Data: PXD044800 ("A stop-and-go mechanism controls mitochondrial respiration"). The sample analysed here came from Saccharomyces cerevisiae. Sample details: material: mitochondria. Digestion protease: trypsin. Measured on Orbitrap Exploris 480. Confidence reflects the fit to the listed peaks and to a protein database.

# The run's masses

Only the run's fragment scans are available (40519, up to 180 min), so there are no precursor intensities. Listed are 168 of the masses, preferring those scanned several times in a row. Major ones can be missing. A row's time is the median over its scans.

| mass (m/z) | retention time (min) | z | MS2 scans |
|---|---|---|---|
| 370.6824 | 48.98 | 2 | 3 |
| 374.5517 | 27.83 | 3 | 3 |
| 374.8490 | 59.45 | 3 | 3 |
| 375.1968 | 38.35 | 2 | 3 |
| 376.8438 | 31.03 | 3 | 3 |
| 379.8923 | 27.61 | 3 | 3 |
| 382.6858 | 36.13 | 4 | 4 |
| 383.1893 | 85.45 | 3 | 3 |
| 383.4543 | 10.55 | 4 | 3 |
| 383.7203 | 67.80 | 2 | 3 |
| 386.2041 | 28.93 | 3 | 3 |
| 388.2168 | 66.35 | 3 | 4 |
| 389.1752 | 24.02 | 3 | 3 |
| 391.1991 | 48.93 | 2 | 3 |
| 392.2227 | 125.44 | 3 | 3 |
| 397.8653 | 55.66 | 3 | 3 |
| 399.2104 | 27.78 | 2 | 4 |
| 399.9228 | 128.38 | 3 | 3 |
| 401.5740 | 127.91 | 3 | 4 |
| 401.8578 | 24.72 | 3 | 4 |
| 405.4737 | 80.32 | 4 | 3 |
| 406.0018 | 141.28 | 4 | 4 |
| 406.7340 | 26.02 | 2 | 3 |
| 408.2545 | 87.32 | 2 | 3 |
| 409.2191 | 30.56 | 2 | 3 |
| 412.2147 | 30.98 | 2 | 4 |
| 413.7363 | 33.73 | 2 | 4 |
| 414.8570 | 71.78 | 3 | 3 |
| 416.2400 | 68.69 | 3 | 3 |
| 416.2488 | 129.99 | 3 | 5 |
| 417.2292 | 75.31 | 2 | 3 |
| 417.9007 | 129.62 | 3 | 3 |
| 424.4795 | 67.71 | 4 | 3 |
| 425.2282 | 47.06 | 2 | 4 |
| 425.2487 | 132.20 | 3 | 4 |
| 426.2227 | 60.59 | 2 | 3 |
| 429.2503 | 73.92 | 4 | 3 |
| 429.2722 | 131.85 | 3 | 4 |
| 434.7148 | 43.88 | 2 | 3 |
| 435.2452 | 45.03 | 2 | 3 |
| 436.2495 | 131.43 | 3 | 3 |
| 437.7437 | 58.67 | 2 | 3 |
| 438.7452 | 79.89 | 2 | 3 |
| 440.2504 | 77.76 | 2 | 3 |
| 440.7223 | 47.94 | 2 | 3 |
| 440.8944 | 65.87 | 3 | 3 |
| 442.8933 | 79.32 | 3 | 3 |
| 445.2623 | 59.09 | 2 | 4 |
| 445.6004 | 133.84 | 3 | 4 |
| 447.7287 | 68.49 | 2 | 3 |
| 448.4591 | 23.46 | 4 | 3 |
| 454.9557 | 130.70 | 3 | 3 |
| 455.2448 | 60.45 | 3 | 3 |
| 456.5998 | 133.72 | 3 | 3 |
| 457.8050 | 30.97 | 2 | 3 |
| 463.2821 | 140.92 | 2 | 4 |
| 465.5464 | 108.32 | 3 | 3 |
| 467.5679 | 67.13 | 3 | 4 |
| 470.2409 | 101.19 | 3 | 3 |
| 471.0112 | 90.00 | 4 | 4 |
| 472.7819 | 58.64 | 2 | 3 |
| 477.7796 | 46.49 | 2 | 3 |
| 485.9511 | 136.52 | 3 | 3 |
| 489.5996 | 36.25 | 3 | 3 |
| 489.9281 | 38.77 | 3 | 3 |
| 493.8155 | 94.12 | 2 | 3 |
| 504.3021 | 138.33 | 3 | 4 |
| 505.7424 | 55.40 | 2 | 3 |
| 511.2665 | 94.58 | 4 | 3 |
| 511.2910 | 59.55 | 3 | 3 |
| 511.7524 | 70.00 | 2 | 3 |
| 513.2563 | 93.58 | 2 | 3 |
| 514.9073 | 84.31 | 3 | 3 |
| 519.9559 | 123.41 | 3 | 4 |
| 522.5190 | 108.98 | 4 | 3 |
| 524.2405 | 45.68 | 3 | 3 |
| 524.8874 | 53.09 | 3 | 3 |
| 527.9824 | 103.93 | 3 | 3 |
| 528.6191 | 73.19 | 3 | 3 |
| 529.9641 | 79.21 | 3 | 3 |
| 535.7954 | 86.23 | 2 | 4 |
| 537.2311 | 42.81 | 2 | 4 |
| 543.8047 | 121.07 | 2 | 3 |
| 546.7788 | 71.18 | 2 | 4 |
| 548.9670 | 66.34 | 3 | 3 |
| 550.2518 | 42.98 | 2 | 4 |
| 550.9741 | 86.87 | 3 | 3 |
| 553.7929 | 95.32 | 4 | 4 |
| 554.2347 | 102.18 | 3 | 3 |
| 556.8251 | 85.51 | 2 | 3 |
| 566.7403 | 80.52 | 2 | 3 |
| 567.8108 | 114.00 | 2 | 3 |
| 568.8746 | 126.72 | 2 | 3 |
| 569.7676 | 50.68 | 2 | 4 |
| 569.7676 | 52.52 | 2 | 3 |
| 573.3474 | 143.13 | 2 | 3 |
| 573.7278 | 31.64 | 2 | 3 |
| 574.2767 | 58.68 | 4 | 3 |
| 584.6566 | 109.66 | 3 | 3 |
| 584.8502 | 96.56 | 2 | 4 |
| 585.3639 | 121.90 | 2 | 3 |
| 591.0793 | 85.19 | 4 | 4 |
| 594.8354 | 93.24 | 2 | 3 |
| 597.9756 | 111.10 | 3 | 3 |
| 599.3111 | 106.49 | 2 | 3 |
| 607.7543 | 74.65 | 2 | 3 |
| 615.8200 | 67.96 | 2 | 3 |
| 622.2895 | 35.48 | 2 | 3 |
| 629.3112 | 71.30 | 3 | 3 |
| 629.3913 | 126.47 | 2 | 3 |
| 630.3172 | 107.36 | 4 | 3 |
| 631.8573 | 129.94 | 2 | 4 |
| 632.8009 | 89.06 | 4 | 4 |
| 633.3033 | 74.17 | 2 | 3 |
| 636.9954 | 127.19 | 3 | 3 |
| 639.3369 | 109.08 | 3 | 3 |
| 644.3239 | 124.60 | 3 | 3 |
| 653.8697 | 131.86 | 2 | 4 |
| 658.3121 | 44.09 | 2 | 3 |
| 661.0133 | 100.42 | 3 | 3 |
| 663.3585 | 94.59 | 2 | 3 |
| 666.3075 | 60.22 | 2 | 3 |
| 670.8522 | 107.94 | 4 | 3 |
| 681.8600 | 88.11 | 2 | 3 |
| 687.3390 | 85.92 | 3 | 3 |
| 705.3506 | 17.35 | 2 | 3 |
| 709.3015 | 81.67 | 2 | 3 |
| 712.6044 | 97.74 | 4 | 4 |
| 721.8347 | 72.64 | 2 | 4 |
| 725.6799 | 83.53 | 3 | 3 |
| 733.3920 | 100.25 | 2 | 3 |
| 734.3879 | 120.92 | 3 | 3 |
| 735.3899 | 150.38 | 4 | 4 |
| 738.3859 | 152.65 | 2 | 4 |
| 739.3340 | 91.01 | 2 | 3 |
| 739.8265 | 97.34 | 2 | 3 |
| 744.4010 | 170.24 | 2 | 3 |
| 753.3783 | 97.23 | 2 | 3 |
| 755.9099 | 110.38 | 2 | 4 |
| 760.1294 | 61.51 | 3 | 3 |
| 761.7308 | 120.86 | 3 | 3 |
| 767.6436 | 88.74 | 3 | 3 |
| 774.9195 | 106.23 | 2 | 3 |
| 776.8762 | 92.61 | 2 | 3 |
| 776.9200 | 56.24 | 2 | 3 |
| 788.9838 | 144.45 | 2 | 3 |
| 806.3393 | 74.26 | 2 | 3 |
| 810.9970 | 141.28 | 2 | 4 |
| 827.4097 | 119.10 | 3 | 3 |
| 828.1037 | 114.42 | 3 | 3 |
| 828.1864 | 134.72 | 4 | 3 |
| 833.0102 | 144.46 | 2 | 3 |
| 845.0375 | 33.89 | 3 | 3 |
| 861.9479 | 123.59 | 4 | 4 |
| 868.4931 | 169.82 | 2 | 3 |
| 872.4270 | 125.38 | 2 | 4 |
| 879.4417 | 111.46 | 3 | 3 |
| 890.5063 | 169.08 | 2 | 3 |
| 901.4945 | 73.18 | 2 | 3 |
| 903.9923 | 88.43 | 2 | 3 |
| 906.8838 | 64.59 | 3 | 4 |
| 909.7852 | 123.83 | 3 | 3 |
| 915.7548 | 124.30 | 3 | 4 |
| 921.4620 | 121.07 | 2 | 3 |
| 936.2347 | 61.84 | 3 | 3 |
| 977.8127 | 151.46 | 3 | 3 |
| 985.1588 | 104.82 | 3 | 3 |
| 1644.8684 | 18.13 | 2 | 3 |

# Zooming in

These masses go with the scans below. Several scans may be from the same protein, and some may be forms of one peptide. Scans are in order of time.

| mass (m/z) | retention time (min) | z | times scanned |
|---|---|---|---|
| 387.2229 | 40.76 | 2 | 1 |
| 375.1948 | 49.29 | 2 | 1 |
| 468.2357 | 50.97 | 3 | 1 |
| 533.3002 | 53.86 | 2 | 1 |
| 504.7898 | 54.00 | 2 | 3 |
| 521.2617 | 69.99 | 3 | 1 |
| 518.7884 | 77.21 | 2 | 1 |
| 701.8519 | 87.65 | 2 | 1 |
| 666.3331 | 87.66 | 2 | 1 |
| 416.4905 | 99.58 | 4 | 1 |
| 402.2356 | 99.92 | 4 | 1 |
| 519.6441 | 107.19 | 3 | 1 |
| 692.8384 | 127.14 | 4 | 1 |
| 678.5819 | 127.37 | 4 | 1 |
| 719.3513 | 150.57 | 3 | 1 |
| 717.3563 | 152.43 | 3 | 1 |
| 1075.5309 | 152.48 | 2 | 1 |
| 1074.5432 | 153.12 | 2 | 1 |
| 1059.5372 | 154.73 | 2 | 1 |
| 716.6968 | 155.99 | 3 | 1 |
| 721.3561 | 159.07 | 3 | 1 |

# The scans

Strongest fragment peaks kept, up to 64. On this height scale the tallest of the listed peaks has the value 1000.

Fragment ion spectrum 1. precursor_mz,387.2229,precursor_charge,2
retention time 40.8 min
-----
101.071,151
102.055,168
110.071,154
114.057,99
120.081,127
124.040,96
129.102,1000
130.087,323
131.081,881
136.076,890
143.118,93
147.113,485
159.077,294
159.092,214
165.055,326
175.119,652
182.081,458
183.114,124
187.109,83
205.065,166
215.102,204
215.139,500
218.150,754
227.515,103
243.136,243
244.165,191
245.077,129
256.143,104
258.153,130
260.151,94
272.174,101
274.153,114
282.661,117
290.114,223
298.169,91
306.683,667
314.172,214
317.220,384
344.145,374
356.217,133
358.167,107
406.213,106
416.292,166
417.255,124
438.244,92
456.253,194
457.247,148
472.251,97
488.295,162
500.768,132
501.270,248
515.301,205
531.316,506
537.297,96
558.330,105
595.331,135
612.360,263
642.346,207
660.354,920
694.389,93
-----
Match: IEDVVAK
P(correct): 0.99
Lower-ranked matches: none found
Protein: ATP synthase subunit beta, mitochondrial (ATP2, P00830)
Interpreted peaks:
147.113: y1
218.150: y2
317.220: y3
416.292: y4
531.316: y5
660.354: y6
243.136: b2
358.167: b3
129.102: y1-18
130.087: y1-17
642.346: y6-18
215.139: a2
314.172: internal-DVV
344.145: internal-EDV
102.055: immonium E

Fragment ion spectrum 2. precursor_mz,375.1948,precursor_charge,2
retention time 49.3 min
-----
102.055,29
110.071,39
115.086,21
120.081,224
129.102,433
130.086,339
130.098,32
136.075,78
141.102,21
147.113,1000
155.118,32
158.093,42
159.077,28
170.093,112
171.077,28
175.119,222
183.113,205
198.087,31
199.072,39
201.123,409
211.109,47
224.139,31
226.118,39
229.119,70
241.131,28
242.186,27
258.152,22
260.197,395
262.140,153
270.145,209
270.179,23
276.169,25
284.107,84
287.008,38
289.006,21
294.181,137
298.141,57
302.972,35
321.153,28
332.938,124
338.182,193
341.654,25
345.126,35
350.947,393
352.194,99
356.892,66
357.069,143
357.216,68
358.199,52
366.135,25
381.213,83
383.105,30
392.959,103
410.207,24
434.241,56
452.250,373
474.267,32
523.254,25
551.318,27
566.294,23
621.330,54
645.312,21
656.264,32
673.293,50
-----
Match: D(-18.01)TVASFK
P(correct): 0.55
Lower-ranked matches: DT(-18.01)VASFK (prob. 0.35)
Protein: ATP synthase subunit beta, mitochondrial (ATP2, P00830)
Interpreted peaks for the first candidate:
147.113: y1
294.181: y2
381.213: y3
452.250: y4
551.318: y5
199.072: b2
298.141: b3
129.102: y1-18
130.086: y1-17
276.169: y2-18
434.241: y4-18
171.077: a2
270.145: a3
120.081: immonium F

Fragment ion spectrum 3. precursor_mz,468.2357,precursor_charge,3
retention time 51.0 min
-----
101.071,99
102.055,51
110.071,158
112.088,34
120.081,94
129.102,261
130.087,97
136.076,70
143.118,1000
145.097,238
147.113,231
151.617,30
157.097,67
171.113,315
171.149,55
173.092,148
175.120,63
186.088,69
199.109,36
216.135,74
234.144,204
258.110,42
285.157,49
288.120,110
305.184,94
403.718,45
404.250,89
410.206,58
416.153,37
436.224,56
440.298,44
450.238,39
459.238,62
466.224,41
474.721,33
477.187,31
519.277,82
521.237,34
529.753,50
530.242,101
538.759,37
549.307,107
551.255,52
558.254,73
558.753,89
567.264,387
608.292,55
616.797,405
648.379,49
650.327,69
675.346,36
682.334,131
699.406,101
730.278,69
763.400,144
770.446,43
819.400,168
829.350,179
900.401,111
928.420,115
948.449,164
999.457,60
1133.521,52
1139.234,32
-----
Match: AVVGQEHYDVASK
P(correct): 0.99
Lower-ranked matches: none found
Protein: ATP synthase subunit beta, mitochondrial (ATP2, P00830)
Interpreted peaks:
147.113: y1
234.144: y2
305.184: y3
404.250: y4
519.277: y5
682.334: y6
819.400: y7
410.206: y7^2
948.449: y8
474.721: y8^2
538.759: y9^2
1133.521: y10
567.264: y10^2
616.797: y11^2
171.113: b2
999.457: b9
129.102: y1-18
130.087: y1-17
216.135: y2-18
529.753: y9-18^2
530.242: y9-17^2
558.254: y10-18^2
558.753: y10-17^2
608.292: y11-17^2
143.118: a2
157.097: internal-VG
186.088: internal-GQ
258.110: internal-QE
285.157: internal-VGQ
416.153: internal-HYD
101.071: immonium Q
102.055: immonium E
110.071: immonium H
136.076: immonium Y

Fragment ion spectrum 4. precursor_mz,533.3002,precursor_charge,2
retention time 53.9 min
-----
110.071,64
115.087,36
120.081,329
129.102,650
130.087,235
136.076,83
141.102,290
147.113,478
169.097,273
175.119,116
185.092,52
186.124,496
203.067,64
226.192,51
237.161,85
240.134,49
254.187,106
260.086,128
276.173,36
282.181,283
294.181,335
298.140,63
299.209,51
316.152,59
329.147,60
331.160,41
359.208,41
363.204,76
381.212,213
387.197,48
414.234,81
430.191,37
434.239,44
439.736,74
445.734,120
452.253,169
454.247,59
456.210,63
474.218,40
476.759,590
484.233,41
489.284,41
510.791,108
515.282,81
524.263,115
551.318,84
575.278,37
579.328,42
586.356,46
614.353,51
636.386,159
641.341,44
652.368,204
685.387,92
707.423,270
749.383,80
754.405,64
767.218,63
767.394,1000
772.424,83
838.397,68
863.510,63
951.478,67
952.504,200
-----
Match: LK(+57.02)DTVASFK
P(correct): 0.90
Lower-ranked matches: none found
Protein: ATP synthase subunit beta, mitochondrial (ATP2, P00830)
Interpreted peaks:
147.113: y1
294.181: y2
381.212: y3
452.253: y4
551.318: y5
652.368: y6
767.394: y7
952.504: y8
476.759: y8^2
299.209: b2
414.234: b3
515.282: b4
614.353: b5
685.387: b6
772.424: b7
129.102: y1-18
130.087: y1-17
276.173: y2-18
363.204: y3-18
434.239: y4-18
749.383: y7-18
282.181: b2-17
754.405: b7-18
586.356: a5
298.140: internal-DTV-18
316.152: internal-DTV
120.081: immonium F

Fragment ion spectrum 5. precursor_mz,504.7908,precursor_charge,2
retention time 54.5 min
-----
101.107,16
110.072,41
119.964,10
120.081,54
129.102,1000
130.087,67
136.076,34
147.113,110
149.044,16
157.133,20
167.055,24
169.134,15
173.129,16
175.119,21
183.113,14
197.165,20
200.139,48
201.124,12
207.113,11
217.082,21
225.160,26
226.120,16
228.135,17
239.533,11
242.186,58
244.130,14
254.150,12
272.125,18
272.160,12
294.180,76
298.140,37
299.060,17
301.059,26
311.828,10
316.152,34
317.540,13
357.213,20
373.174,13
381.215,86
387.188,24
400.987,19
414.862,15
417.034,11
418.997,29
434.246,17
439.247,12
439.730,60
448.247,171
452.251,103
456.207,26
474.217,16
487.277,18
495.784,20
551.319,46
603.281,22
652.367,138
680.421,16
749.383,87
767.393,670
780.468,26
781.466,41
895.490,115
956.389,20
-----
Against scan 4, this peptide measures about 57.02 Da lighter. Recurring here: scan 4's y1, y2, y3, y4, y5, y6 and y7. Moved by the same mass, divided by the ion's charge: scan 4's b2 to 242.186, b3 to 357.213, y8 to 895.490, y8^2 to 448.247.
Match: LKDTVASFK
P(correct): 0.99
Lower-ranked matches: none found
Protein: ATP synthase subunit beta, mitochondrial (ATP2, P00830)
Interpreted peaks:
147.113: y1
294.180: y2
381.215: y3
452.251: y4
551.319: y5
652.367: y6
767.393: y7
895.490: y8
448.247: y8^2
242.186: b2
357.213: b3
129.102: y1-18
130.087: y1-17
749.383: y7-18
439.247: y8-18^2
439.730: y8-17^2
225.160: b2-17
495.784: prec-18^2
173.129: internal-TV-28
183.113: internal-TV-18
201.124: internal-TV
217.082: internal-DT
244.130: internal-KD
254.150: internal-TVA-18
272.160: internal-TVA
298.140: internal-DTV-18
316.152: internal-DTV
387.188: internal-DTVA
101.107: immonium K
120.081: immonium F

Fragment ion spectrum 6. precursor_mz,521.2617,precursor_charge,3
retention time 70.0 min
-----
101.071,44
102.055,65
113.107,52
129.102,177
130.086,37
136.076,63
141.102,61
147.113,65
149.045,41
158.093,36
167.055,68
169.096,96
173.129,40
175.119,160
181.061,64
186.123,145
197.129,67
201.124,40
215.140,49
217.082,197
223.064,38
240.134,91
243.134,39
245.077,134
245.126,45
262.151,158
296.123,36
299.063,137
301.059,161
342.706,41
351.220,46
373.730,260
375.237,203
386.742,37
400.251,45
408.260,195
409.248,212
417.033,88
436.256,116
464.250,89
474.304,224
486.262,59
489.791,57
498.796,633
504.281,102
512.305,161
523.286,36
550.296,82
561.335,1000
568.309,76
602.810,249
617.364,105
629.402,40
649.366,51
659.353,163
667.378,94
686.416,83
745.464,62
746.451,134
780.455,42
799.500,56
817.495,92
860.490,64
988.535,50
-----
Match: DELSEQDKLTVER
P(correct): 0.99
Lower-ranked matches: none found
Protein: ATP synthase subunit beta, mitochondrial (ATP2, P00830)
Interpreted peaks:
175.119: y1
504.281: y4
617.364: y5
745.464: y6
860.490: y7
988.535: y8
602.810: y10^2
659.353: y11^2
245.077: b2
158.093: y1-17
486.262: y4-18
550.296: y9-18^2
217.082: a2
101.071: immonium Q
102.055: immonium E

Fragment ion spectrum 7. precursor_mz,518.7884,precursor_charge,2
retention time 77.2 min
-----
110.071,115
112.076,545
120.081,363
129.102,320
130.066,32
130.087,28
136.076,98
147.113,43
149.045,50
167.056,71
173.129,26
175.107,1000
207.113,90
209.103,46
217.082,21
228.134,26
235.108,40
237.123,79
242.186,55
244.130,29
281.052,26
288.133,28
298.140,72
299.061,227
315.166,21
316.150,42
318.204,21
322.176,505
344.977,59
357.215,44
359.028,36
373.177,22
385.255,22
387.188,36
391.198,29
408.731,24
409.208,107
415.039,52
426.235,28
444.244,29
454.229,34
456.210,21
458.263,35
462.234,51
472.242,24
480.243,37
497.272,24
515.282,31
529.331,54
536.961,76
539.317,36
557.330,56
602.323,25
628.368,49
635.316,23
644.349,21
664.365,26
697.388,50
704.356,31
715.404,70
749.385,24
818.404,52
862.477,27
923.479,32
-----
Match: not identified

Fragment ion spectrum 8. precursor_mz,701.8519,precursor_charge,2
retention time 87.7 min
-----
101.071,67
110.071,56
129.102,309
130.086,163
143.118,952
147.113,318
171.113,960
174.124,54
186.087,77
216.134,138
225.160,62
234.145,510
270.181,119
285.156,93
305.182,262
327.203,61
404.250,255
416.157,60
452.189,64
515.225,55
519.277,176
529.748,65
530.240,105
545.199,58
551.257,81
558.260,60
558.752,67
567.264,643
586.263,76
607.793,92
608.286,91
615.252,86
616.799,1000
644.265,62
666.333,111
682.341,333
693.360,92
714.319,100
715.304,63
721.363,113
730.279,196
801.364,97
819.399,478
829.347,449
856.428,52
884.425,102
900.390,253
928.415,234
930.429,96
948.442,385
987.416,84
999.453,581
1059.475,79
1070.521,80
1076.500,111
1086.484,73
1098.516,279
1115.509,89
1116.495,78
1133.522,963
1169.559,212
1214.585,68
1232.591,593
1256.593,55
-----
The same neutral mass as scan 3, in a different charge state, but 37 min later. Shared peaks include that scan's y4, y5, y6, y7, y8, y10, y10^2 and y11^2.
Match: AVVGQEHYDVASK
P(correct): 0.99
Lower-ranked matches: none found
Protein: ATP synthase subunit beta, mitochondrial (ATP2, P00830)
Interpreted peaks:
147.113: y1
234.145: y2
305.182: y3
404.250: y4
519.277: y5
682.341: y6
819.399: y7
948.442: y8
1076.500: y9
1133.522: y10
567.264: y10^2
1232.591: y11
616.799: y11^2
666.333: y12^2
171.113: b2
270.181: b3
327.203: b4
721.363: b7
884.425: b8
999.453: b9
1098.516: b10
1169.559: b11
1256.593: b12
129.102: y1-18
130.086: y1-17
216.134: y2-18
930.429: y8-18
1059.475: y9-17
529.748: y9-18^2
530.240: y9-17^2
1115.509: y10-18
1116.495: y10-17
558.260: y10-18^2
558.752: y10-17^2
1214.585: y11-18
607.793: y11-18^2
608.286: y11-17^2
143.118: a2
856.428: a8
1070.521: a10
186.087: internal-GQ
285.156: internal-VGQ
416.157: internal-HYD
452.189: internal-GQEH
515.225: internal-HYDV
545.199: internal-EHYD
101.071: immonium Q
110.071: immonium H

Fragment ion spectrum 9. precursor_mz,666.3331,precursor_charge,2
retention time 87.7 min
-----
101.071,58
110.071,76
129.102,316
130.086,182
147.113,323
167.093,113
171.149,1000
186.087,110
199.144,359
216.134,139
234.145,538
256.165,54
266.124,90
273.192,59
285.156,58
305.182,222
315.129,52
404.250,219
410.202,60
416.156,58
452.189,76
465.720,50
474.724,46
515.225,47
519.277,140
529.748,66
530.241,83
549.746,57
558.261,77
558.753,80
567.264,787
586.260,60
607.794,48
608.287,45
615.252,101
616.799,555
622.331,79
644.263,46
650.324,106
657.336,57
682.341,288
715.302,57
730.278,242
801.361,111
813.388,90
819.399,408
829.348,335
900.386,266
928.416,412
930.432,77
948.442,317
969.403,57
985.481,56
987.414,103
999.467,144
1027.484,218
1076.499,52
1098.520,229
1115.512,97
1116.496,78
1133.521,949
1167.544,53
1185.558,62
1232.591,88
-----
Compared with scan 3, the neutral mass is about 71.03 Da lighter. Shared peaks include that scan's y6, y7, y7^2, y8, y8^2, y10, y10^2 and y11^2. Shifted by that mass: that scan's b9 to 928.416 (b8 here).
Match: VVGQEHYDVASK
P(correct): 0.99
Lower-ranked matches: none found
Protein: ATP synthase subunit beta, mitochondrial (ATP2, P00830)
Interpreted peaks:
147.113: y1
234.145: y2
305.182: y3
404.250: y4
519.277: y5
682.341: y6
819.399: y7
410.202: y7^2
948.442: y8
474.724: y8^2
1076.499: y9
1133.521: y10
567.264: y10^2
1232.591: y11
616.799: y11^2
199.144: b2
256.165: b3
650.324: b6
813.388: b7
928.416: b8
1027.484: b9
1098.520: b10
1185.558: b11
129.102: y1-18
130.086: y1-17
216.134: y2-18
930.432: y8-18
465.720: y8-18^2
529.748: y9-18^2
530.241: y9-17^2
1115.512: y10-18
1116.496: y10-17
558.261: y10-18^2
558.753: y10-17^2
607.794: y11-18^2
608.287: y11-17^2
1167.544: b11-18
171.149: a2
622.331: a6
186.087: internal-GQ
285.156: internal-VGQ
315.129: internal-GQE
416.156: internal-HYD
452.189: internal-GQEH
515.225: internal-HYDV
101.071: immonium Q
110.071: immonium H

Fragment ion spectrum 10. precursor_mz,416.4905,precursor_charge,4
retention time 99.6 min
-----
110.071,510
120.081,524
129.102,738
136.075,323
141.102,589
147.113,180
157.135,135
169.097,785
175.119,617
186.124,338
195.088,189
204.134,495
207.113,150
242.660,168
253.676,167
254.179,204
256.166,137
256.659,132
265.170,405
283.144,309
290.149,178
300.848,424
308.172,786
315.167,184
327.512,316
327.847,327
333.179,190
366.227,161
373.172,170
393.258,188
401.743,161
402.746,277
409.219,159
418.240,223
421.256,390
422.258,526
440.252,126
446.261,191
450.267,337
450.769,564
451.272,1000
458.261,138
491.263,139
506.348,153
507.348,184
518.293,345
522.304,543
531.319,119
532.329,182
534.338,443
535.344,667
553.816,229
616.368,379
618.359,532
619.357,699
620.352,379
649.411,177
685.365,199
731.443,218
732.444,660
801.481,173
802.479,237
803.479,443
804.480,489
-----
Match: LKDTVASFK(+57.02)AVLEGK
P(correct): 0.40
Lower-ranked matches: none found
Protein: ATP synthase subunit beta, mitochondrial (ATP2, P00830), if the peptide is right
Interpreted peaks:
147.113: y1
204.134: y2
333.179: y3
446.261: y4
616.368: y6
801.481: y7
518.293: y9^2
553.816: y10^2
458.261: b4
129.102: y1-18
186.124: y2-18
315.167: y3-18
440.252: b4-18
120.081: immonium F

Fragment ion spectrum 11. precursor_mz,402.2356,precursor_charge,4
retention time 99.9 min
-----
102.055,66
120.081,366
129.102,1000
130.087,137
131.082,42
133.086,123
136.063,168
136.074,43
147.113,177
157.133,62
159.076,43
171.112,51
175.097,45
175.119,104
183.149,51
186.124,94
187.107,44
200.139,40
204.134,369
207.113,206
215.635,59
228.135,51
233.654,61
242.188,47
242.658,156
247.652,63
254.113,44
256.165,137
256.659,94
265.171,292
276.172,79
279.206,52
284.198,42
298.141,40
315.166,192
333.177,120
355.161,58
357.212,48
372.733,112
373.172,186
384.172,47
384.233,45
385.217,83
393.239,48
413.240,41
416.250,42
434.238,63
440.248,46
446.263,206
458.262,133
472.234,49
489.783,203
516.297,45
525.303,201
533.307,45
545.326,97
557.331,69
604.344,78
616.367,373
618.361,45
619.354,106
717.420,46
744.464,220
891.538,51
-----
Relative to scan 5, this peptide measures about 597.35 Da heavier. The peaks in common include that scan's b2, b3 and y1. Shifted by that mass: scan 5's y2 to 891.538 (y8 here).
Match: LKDTVASFKAVLEGK
P(correct): 0.99
Lower-ranked matches: none found
Protein: ATP synthase subunit beta, mitochondrial (ATP2, P00830)
Interpreted peaks:
147.113: y1
204.134: y2
333.177: y3
446.263: y4
545.326: y5
616.367: y6
744.464: y7
372.733: y7^2
891.538: y8
489.783: y9^2
525.303: y10^2
242.188: b2
357.212: b3
458.262: b4
557.331: b5
129.102: y1-18
130.087: y1-17
186.124: y2-18
187.107: y2-17
315.166: y3-18
516.297: y10-18^2
440.248: b4-18
131.082: internal-AS-28
159.076: internal-AS
171.112: internal-VA
200.139: internal-KA
276.172: internal-FK
284.198: internal-AVL
413.240: internal-AVLE
434.238: internal-ASFK
102.055: immonium E
120.081: immonium F

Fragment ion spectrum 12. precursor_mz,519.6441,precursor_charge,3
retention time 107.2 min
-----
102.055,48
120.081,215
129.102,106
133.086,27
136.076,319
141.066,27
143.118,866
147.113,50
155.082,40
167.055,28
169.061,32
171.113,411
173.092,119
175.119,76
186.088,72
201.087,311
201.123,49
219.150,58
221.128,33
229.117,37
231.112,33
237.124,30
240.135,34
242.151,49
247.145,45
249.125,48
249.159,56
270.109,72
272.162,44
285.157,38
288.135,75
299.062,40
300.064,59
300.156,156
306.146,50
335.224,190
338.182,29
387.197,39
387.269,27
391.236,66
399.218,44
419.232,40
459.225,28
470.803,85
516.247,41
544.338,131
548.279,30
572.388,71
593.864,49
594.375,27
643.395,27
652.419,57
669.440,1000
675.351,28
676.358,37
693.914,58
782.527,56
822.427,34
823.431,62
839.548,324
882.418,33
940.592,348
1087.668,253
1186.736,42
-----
Match: AVAEVFTGIPGKLVR
P(correct): 0.99
Lower-ranked matches: none found
Protein: ATP synthase subunit beta, mitochondrial (ATP2, P00830)
Interpreted peaks:
175.119: y1
387.269: y3
572.388: y5
669.440: y6
335.224: y6^2
782.527: y7
839.548: y8
940.592: y9
470.803: y9^2
1087.668: y10
544.338: y10^2
1186.736: y11
593.864: y11^2
693.914: y13^2
171.113: b2
242.151: b3
652.419: y6-17
143.118: a2
155.082: internal-PG
173.092: internal-AE-28
201.087: internal-AE
201.123: internal-EV-28
219.150: internal-VF-28
221.128: internal-FT-28
229.117: internal-EV
231.112: internal-FT-18
247.145: internal-VF
249.125: internal-FT
272.162: internal-TGI
288.135: internal-FTG-18
300.156: internal-VAE
306.146: internal-FTG
419.232: internal-FTGI
102.055: immonium E
120.081: immonium F

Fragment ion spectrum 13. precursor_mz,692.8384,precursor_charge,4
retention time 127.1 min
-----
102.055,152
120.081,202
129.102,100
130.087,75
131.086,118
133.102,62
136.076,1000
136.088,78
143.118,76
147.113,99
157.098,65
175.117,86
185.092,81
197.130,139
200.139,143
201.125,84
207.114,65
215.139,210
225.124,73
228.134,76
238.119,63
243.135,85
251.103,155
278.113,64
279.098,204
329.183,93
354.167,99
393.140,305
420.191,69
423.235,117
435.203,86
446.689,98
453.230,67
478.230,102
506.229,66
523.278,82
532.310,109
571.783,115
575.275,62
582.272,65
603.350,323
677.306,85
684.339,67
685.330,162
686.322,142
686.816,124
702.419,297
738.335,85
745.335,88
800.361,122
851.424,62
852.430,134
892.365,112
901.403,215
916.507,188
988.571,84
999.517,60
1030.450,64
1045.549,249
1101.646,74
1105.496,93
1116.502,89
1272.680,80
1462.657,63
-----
Match: YDNIPEHAFYM(+15.99)VGGIEDVVAK(+57.02)AEK
P(correct): 0.35
Lower-ranked matches: none found
Protein: ATP synthase subunit beta, mitochondrial (ATP2, P00830), if the peptide is right
Interpreted peaks:
147.113: y1
532.310: y4
603.350: y5
702.419: y6
916.507: y8
1045.549: y9
523.278: y9^2
1272.680: y12
279.098: b2
393.140: b3
506.229: b4
129.102: y1-18
130.087: y1-17
329.183: y3-18
251.103: a2
478.230: a4
157.098: internal-VG
200.139: internal-NI-28
215.139: internal-IE-28
225.124: internal-IE-18
228.134: internal-NI
243.135: internal-IE
435.203: internal-PEHA
582.272: internal-PEHAF
745.335: internal-PEHAFY
102.055: immonium E
120.081: immonium F
136.076: immonium Y

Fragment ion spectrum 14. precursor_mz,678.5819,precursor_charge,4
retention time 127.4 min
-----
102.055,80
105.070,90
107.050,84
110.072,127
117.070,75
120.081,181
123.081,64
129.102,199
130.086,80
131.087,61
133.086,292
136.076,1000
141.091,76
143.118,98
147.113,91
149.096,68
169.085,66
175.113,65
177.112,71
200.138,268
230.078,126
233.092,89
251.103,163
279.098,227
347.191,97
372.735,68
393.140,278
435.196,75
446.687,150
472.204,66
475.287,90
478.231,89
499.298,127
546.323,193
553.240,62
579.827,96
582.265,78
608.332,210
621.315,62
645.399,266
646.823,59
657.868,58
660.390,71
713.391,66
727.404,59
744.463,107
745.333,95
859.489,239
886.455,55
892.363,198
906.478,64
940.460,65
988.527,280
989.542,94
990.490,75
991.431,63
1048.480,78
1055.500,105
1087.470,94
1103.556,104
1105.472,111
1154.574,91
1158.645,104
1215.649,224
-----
Match: YDNIPEHAFYM(+15.99)VGGIEDVVAKAEK
P(correct): 0.99
Lower-ranked matches: none found
Protein: ATP synthase subunit beta, mitochondrial (ATP2, P00830)
Interpreted peaks:
147.113: y1
347.191: y3
475.287: y4
546.323: y5
645.399: y6
744.463: y7
372.735: y7^2
859.489: y8
988.527: y9
1158.645: y11
579.827: y11^2
1215.649: y12
608.332: y12^2
657.868: y13^2
886.455: y16^2
990.490: y18^2
1103.556: y20^2
279.098: b2
393.140: b3
435.196: b7^2
1087.470: b9
129.102: y1-18
130.086: y1-17
251.103: a2
200.138: internal-AK
230.078: internal-DN
582.265: internal-PEHAF
745.333: internal-PEHAFY
102.055: immonium E
110.072: immonium H
120.081: immonium F
136.076: immonium Y

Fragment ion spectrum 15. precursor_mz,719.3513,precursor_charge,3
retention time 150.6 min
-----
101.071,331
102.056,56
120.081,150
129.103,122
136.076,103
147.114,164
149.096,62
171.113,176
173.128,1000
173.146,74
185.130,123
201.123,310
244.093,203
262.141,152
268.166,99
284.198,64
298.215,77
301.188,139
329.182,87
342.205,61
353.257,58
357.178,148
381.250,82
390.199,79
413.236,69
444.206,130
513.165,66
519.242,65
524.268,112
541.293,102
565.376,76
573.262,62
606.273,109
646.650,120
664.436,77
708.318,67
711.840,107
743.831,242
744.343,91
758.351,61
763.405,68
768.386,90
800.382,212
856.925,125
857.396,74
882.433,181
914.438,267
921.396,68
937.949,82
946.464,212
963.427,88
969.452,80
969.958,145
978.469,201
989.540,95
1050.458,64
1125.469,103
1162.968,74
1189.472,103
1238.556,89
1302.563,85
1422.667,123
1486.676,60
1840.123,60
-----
Match: SLQDIIAILGM(+15.99)DELSEQDK plus a sodium ion in place of a proton (+21.982 Da), site not determined
P(correct): 0.90
Lower-ranked matches: none found
Protein: ATP synthase subunit beta, mitochondrial (ATP2, P00830)
Interpreted peaks:
147.114: y1
262.141: y2
390.199: y3
519.242: y4
606.273: y5
1189.472: y10
1302.563: y11
708.318: y12^2
1486.676: y13
800.382: y14^2
856.925: y15^2
914.438: y16^2
978.469: y17^2
201.123: b2
329.182: b3
444.206: b4
129.103: y1-18
1125.469: y10-64
1238.556: y11-64
1422.667: y13-64
768.386: y14-64^2
882.433: y16-64^2
946.464: y17-64^2
969.452: y17-18^2
969.958: y17-17^2
173.128: a2
301.188: a3
171.113: internal-LG
185.130: internal-IA
244.093: internal-QD
284.198: internal-ILG
298.215: internal-IIA
342.205: internal-DII
357.178: internal-LQD
101.071: immonium Q
102.056: immonium E

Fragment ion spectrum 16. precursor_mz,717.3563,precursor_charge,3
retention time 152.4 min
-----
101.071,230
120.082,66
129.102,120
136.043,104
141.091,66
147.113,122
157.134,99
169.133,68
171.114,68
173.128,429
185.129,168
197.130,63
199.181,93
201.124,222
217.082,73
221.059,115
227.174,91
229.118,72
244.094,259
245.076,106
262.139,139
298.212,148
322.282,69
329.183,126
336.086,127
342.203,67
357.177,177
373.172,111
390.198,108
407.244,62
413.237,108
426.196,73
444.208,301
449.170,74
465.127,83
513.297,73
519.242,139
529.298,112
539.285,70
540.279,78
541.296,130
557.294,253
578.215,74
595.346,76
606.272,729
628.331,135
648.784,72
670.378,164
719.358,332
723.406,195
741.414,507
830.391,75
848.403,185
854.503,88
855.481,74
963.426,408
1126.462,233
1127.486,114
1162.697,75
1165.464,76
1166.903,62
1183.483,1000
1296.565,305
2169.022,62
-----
Against scan 15, the neutral mass is about 5.99 Da lighter. Recurring here: scan 15's b2, b3, b4, y1, y2, y3, y4 and y5. Shifted by that mass: that scan's y10 to 1183.483, y11 to 1296.565.
Match: SLQDIIAILGM(+31.99)DELSEQDK
P(correct): 0.90
Lower-ranked matches: none found
Protein: ATP synthase subunit beta, mitochondrial (ATP2, P00830)
Interpreted peaks:
147.113: y1
262.139: y2
390.198: y3
519.242: y4
606.272: y5
719.358: y6
848.403: y7
963.426: y8
1126.462: y9
1183.483: y10
1296.565: y11
648.784: y11^2
201.124: b2
329.183: b3
444.208: b4
557.294: b5
670.378: b6
741.414: b7
854.503: b8
129.102: y1-18
373.172: y3-17
830.391: y7-18
1165.464: y10-18
426.196: b4-18
539.285: b5-18
723.406: b7-18
173.128: a2
529.298: a5
157.134: internal-IA-28
171.114: internal-LG
185.129: internal-IA
199.181: internal-II-28
217.082: internal-SE
221.059: internal-GM(+31.99)
227.174: internal-II
229.118: internal-DI
244.094: internal-QD
245.076: internal-DE
298.212: internal-IIA
336.086: internal-GM(+31.99)D
342.203: internal-DII
357.177: internal-LQD
449.170: internal-LGM(+31.99)D
465.127: internal-GM(+31.99)DE
101.071: immonium Q

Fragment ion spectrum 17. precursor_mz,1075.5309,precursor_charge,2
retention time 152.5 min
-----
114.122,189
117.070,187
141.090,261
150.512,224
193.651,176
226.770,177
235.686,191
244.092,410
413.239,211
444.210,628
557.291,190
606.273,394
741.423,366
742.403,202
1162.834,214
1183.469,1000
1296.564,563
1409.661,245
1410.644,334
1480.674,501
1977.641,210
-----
Match: SLQDIIAILGM(+31.99)DELSEQDK
P(correct): 0.35
Lower-ranked matches: none found
Protein: ATP synthase subunit beta, mitochondrial (ATP2, P00830), if the peptide is right
Interpreted peaks:
606.273: y5
1183.469: y10
1296.564: y11
1409.661: y12
1480.674: y13
444.210: b4
557.291: b5
741.423: b7
244.092: internal-QD
413.239: internal-DIIA

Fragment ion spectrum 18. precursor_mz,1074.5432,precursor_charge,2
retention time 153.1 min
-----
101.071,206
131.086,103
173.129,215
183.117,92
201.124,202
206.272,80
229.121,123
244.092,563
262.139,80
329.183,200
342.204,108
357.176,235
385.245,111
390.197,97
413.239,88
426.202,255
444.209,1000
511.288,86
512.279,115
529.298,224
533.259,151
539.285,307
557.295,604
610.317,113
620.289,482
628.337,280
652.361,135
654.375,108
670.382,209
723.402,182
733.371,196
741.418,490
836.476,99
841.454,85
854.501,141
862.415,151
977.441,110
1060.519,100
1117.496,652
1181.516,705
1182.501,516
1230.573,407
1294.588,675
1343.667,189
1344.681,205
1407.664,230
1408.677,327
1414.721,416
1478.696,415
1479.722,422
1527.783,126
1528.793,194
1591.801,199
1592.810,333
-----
Relative to scan 15, the neutral mass is about 7.96 Da lighter. Shared peaks include scan 15's b2, b3, b4, y2 and y3. Shifted by that mass: that scan's y10 to 1181.516, y11 to 1294.588, y13 to 1478.696.
Match: SLQDIIAILGM(+15.99)DELSE(+14.02)QDK
P(correct): 0.90
Lower-ranked matches: none found
Protein: ATP synthase subunit beta, mitochondrial (ATP2, P00830)
Interpreted peaks:
262.139: y2
390.197: y3
533.259: y4
620.289: y5
733.371: y6
862.415: y7
977.441: y8
1181.516: y10
1294.588: y11
1407.664: y12
1478.696: y13
1591.801: y14
201.124: b2
329.183: b3
444.209: b4
557.295: b5
670.382: b6
741.418: b7
854.501: b8
1528.793: b14
1117.496: y10-64
1343.667: y12-64
1527.783: y14-64
426.202: b4-18
539.285: b5-18
652.361: b6-18
723.402: b7-18
836.476: b8-18
173.129: a2
529.298: a5
229.121: internal-DI
244.092: internal-QD
342.204: internal-DII
357.176: internal-LQD
413.239: internal-DIIA
101.071: immonium Q
1344.681: y12-64+i
1408.677: y12+i
1592.810: y14+i

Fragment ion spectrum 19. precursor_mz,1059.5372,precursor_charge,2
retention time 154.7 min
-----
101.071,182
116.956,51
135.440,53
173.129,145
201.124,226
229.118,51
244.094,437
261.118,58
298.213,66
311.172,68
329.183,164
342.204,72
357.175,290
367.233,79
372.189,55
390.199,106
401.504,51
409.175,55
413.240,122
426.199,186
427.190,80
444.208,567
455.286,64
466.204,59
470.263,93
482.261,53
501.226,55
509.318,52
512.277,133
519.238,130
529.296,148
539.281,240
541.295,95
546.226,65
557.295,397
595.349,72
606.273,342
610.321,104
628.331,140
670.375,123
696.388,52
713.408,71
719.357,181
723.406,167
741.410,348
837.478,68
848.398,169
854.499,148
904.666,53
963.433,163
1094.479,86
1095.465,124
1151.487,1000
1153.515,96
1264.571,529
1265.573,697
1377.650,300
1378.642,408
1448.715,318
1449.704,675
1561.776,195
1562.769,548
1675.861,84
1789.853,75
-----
Relative to scan 16, the neutral mass is about 31.99 Da lighter. The peaks in common include scan 16's b7, b8, y3, y4, y5, y6, y7 and y8. Moved by the same mass: scan 16's y9 to 1094.479, y10 to 1151.487, y11 to 1264.571.
Match: SLQDIIAILGMDELSEQDK
P(correct): 0.99
Lower-ranked matches: none found
Protein: ATP synthase subunit beta, mitochondrial (ATP2, P00830)
Interpreted peaks:
390.199: y3
519.238: y4
606.273: y5
719.357: y6
848.398: y7
963.433: y8
1094.479: y9
1151.487: y10
1264.571: y11
1377.650: y12
1448.715: y13
1561.776: y14
201.124: b2
329.183: b3
444.208: b4
557.295: b5
670.375: b6
741.410: b7
854.499: b8
372.189: y3-18
501.226: y4-18
311.172: b3-18
426.199: b4-18
539.281: b5-18
723.406: b7-18
837.478: b8-17
173.129: a2
529.296: a5
229.118: internal-DI
244.094: internal-QD
298.213: internal-IIA
342.204: internal-DII
357.175: internal-LQD
413.240: internal-DIIA
470.263: internal-LQDI
101.071: immonium Q
1265.573: y11+i
1378.642: y12+i

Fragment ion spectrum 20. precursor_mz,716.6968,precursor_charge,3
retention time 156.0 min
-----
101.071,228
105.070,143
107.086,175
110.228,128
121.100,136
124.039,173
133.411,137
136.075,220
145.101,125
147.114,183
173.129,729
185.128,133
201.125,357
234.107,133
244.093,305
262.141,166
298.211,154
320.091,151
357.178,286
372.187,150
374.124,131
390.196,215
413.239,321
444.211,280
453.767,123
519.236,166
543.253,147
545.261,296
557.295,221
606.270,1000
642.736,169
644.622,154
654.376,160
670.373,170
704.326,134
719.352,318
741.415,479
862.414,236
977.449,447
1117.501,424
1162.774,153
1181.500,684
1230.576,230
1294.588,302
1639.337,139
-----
The same neutral mass as scan 18, at another charge, but 3 min later. A modification may sit on another residue here, which would move the fragments between the two sites. Shared peaks include that scan's b6, b7, y2, y3, y7, y8, y10 and y11.
Match: SLQDIIAILGM(+15.99)DE(+14.02)LSEQDK
P(correct): 0.85
Lower-ranked matches: none found
Protein: ATP synthase subunit beta, mitochondrial (ATP2, P00830)
Interpreted peaks:
147.114: y1
262.141: y2
390.196: y3
519.236: y4
606.270: y5
719.352: y6
862.414: y7
977.449: y8
1181.500: y10
1294.588: y11
704.326: y12^2
201.125: b2
444.211: b4
557.295: b5
670.373: b6
741.415: b7
372.187: y3-18
1117.501: y10-64
173.129: a2
185.128: internal-IA
244.093: internal-QD
298.211: internal-IIA
320.091: internal-GM(+15.99)D
357.178: internal-LQD
413.239: internal-DIIA
101.071: immonium Q

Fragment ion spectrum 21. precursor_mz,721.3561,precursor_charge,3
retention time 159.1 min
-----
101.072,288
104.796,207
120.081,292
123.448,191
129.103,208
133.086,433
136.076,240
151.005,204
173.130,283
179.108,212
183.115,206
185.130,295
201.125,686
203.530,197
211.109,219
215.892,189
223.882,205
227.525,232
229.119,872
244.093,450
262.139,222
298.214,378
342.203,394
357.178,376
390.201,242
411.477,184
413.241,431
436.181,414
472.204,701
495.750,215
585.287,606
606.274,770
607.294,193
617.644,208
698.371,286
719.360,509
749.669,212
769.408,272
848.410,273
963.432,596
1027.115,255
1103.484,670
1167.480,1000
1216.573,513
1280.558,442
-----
Against scan 15, this peptide measures about 6.01 Da heavier. Shared peaks include scan 15's y2, y3 and y5.
Match: (+27.99)-SLQDIIAILGM(+15.99)DELSEQDK
P(correct): 0.90
Lower-ranked matches: none found
Protein: ATP synthase subunit beta, mitochondrial (ATP2, P00830)
Interpreted peaks:
262.139: y2
390.201: y3
606.274: y5
719.360: y6
848.410: y7
963.432: y8
1167.480: y10
1280.558: y11
229.119: b2
357.178: b3
472.204: b4
585.287: b5
698.371: b6
769.408: b7
129.103: y1-18
1103.484: y10-64
1216.573: y11-64
211.109: b2-18
201.125: a2
185.130: internal-IA
244.093: internal-QD
298.214: internal-IIA
342.203: internal-DII
413.241: internal-DIIA
101.072: immonium Q

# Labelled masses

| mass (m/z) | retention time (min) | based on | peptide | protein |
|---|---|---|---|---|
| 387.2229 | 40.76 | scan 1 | IEDVVAK | ATP2 |
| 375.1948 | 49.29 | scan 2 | D(-18.01)TVASFK (site uncertain) | ATP2 |
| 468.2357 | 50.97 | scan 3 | AVVGQEHYDVASK | ATP2 |
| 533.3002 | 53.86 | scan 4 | LK(+57.02)DTVASFK | ATP2 |
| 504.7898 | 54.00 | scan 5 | LKDTVASFK | ATP2 |
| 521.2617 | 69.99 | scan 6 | DELSEQDKLTVER | ATP2 |
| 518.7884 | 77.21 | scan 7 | unlabelled | - |
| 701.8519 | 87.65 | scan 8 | AVVGQEHYDVASK | ATP2 |
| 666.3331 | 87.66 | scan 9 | VVGQEHYDVASK | ATP2 |
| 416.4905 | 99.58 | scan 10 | LKDTVASFK(+57.02)AVLEGK (only a guess) | ATP2, if the peptide is right |
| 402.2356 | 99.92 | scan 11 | LKDTVASFKAVLEGK | ATP2 |
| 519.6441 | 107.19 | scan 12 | AVAEVFTGIPGKLVR | ATP2 |
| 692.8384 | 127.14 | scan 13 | YDNIPEHAFYM(+15.99)VGGIEDVVAK(+57.02)AEK (only a guess) | ATP2, if the peptide is right |
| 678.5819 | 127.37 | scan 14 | YDNIPEHAFYM(+15.99)VGGIEDVVAKAEK | ATP2 |
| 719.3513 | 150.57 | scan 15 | SLQDIIAILGM(+15.99)DELSEQDK plus a sodium ion in place of a proton (+21.982 Da), site not determined | ATP2 |
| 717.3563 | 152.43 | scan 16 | SLQDIIAILGM(+31.99)DELSEQDK | ATP2 |
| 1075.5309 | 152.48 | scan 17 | SLQDIIAILGM(+31.99)DELSEQDK (only a guess) | ATP2, if the peptide is right |
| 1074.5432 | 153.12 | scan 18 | SLQDIIAILGM(+15.99)DELSE(+14.02)QDK | ATP2 |
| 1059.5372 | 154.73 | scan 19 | SLQDIIAILGMDELSEQDK | ATP2 |
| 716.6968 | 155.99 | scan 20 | SLQDIIAILGM(+15.99)DE(+14.02)LSEQDK | ATP2 |
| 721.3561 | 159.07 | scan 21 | (+27.99)-SLQDIIAILGM(+15.99)DELSEQDK | ATP2 |

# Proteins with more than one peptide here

- Scans 1, 2, 3, 4, 5, 6, 8, 9, 11, 12, 14, 15, 16, 18, 19, 20 and 21: 10 peptides of ATP synthase subunit beta, mitochondrial (ATP2, P00830). These scans cover residues 394-406, 416-439 and 452-505 of its 511 residues. Scans 10, 13 and 17 may belong here too.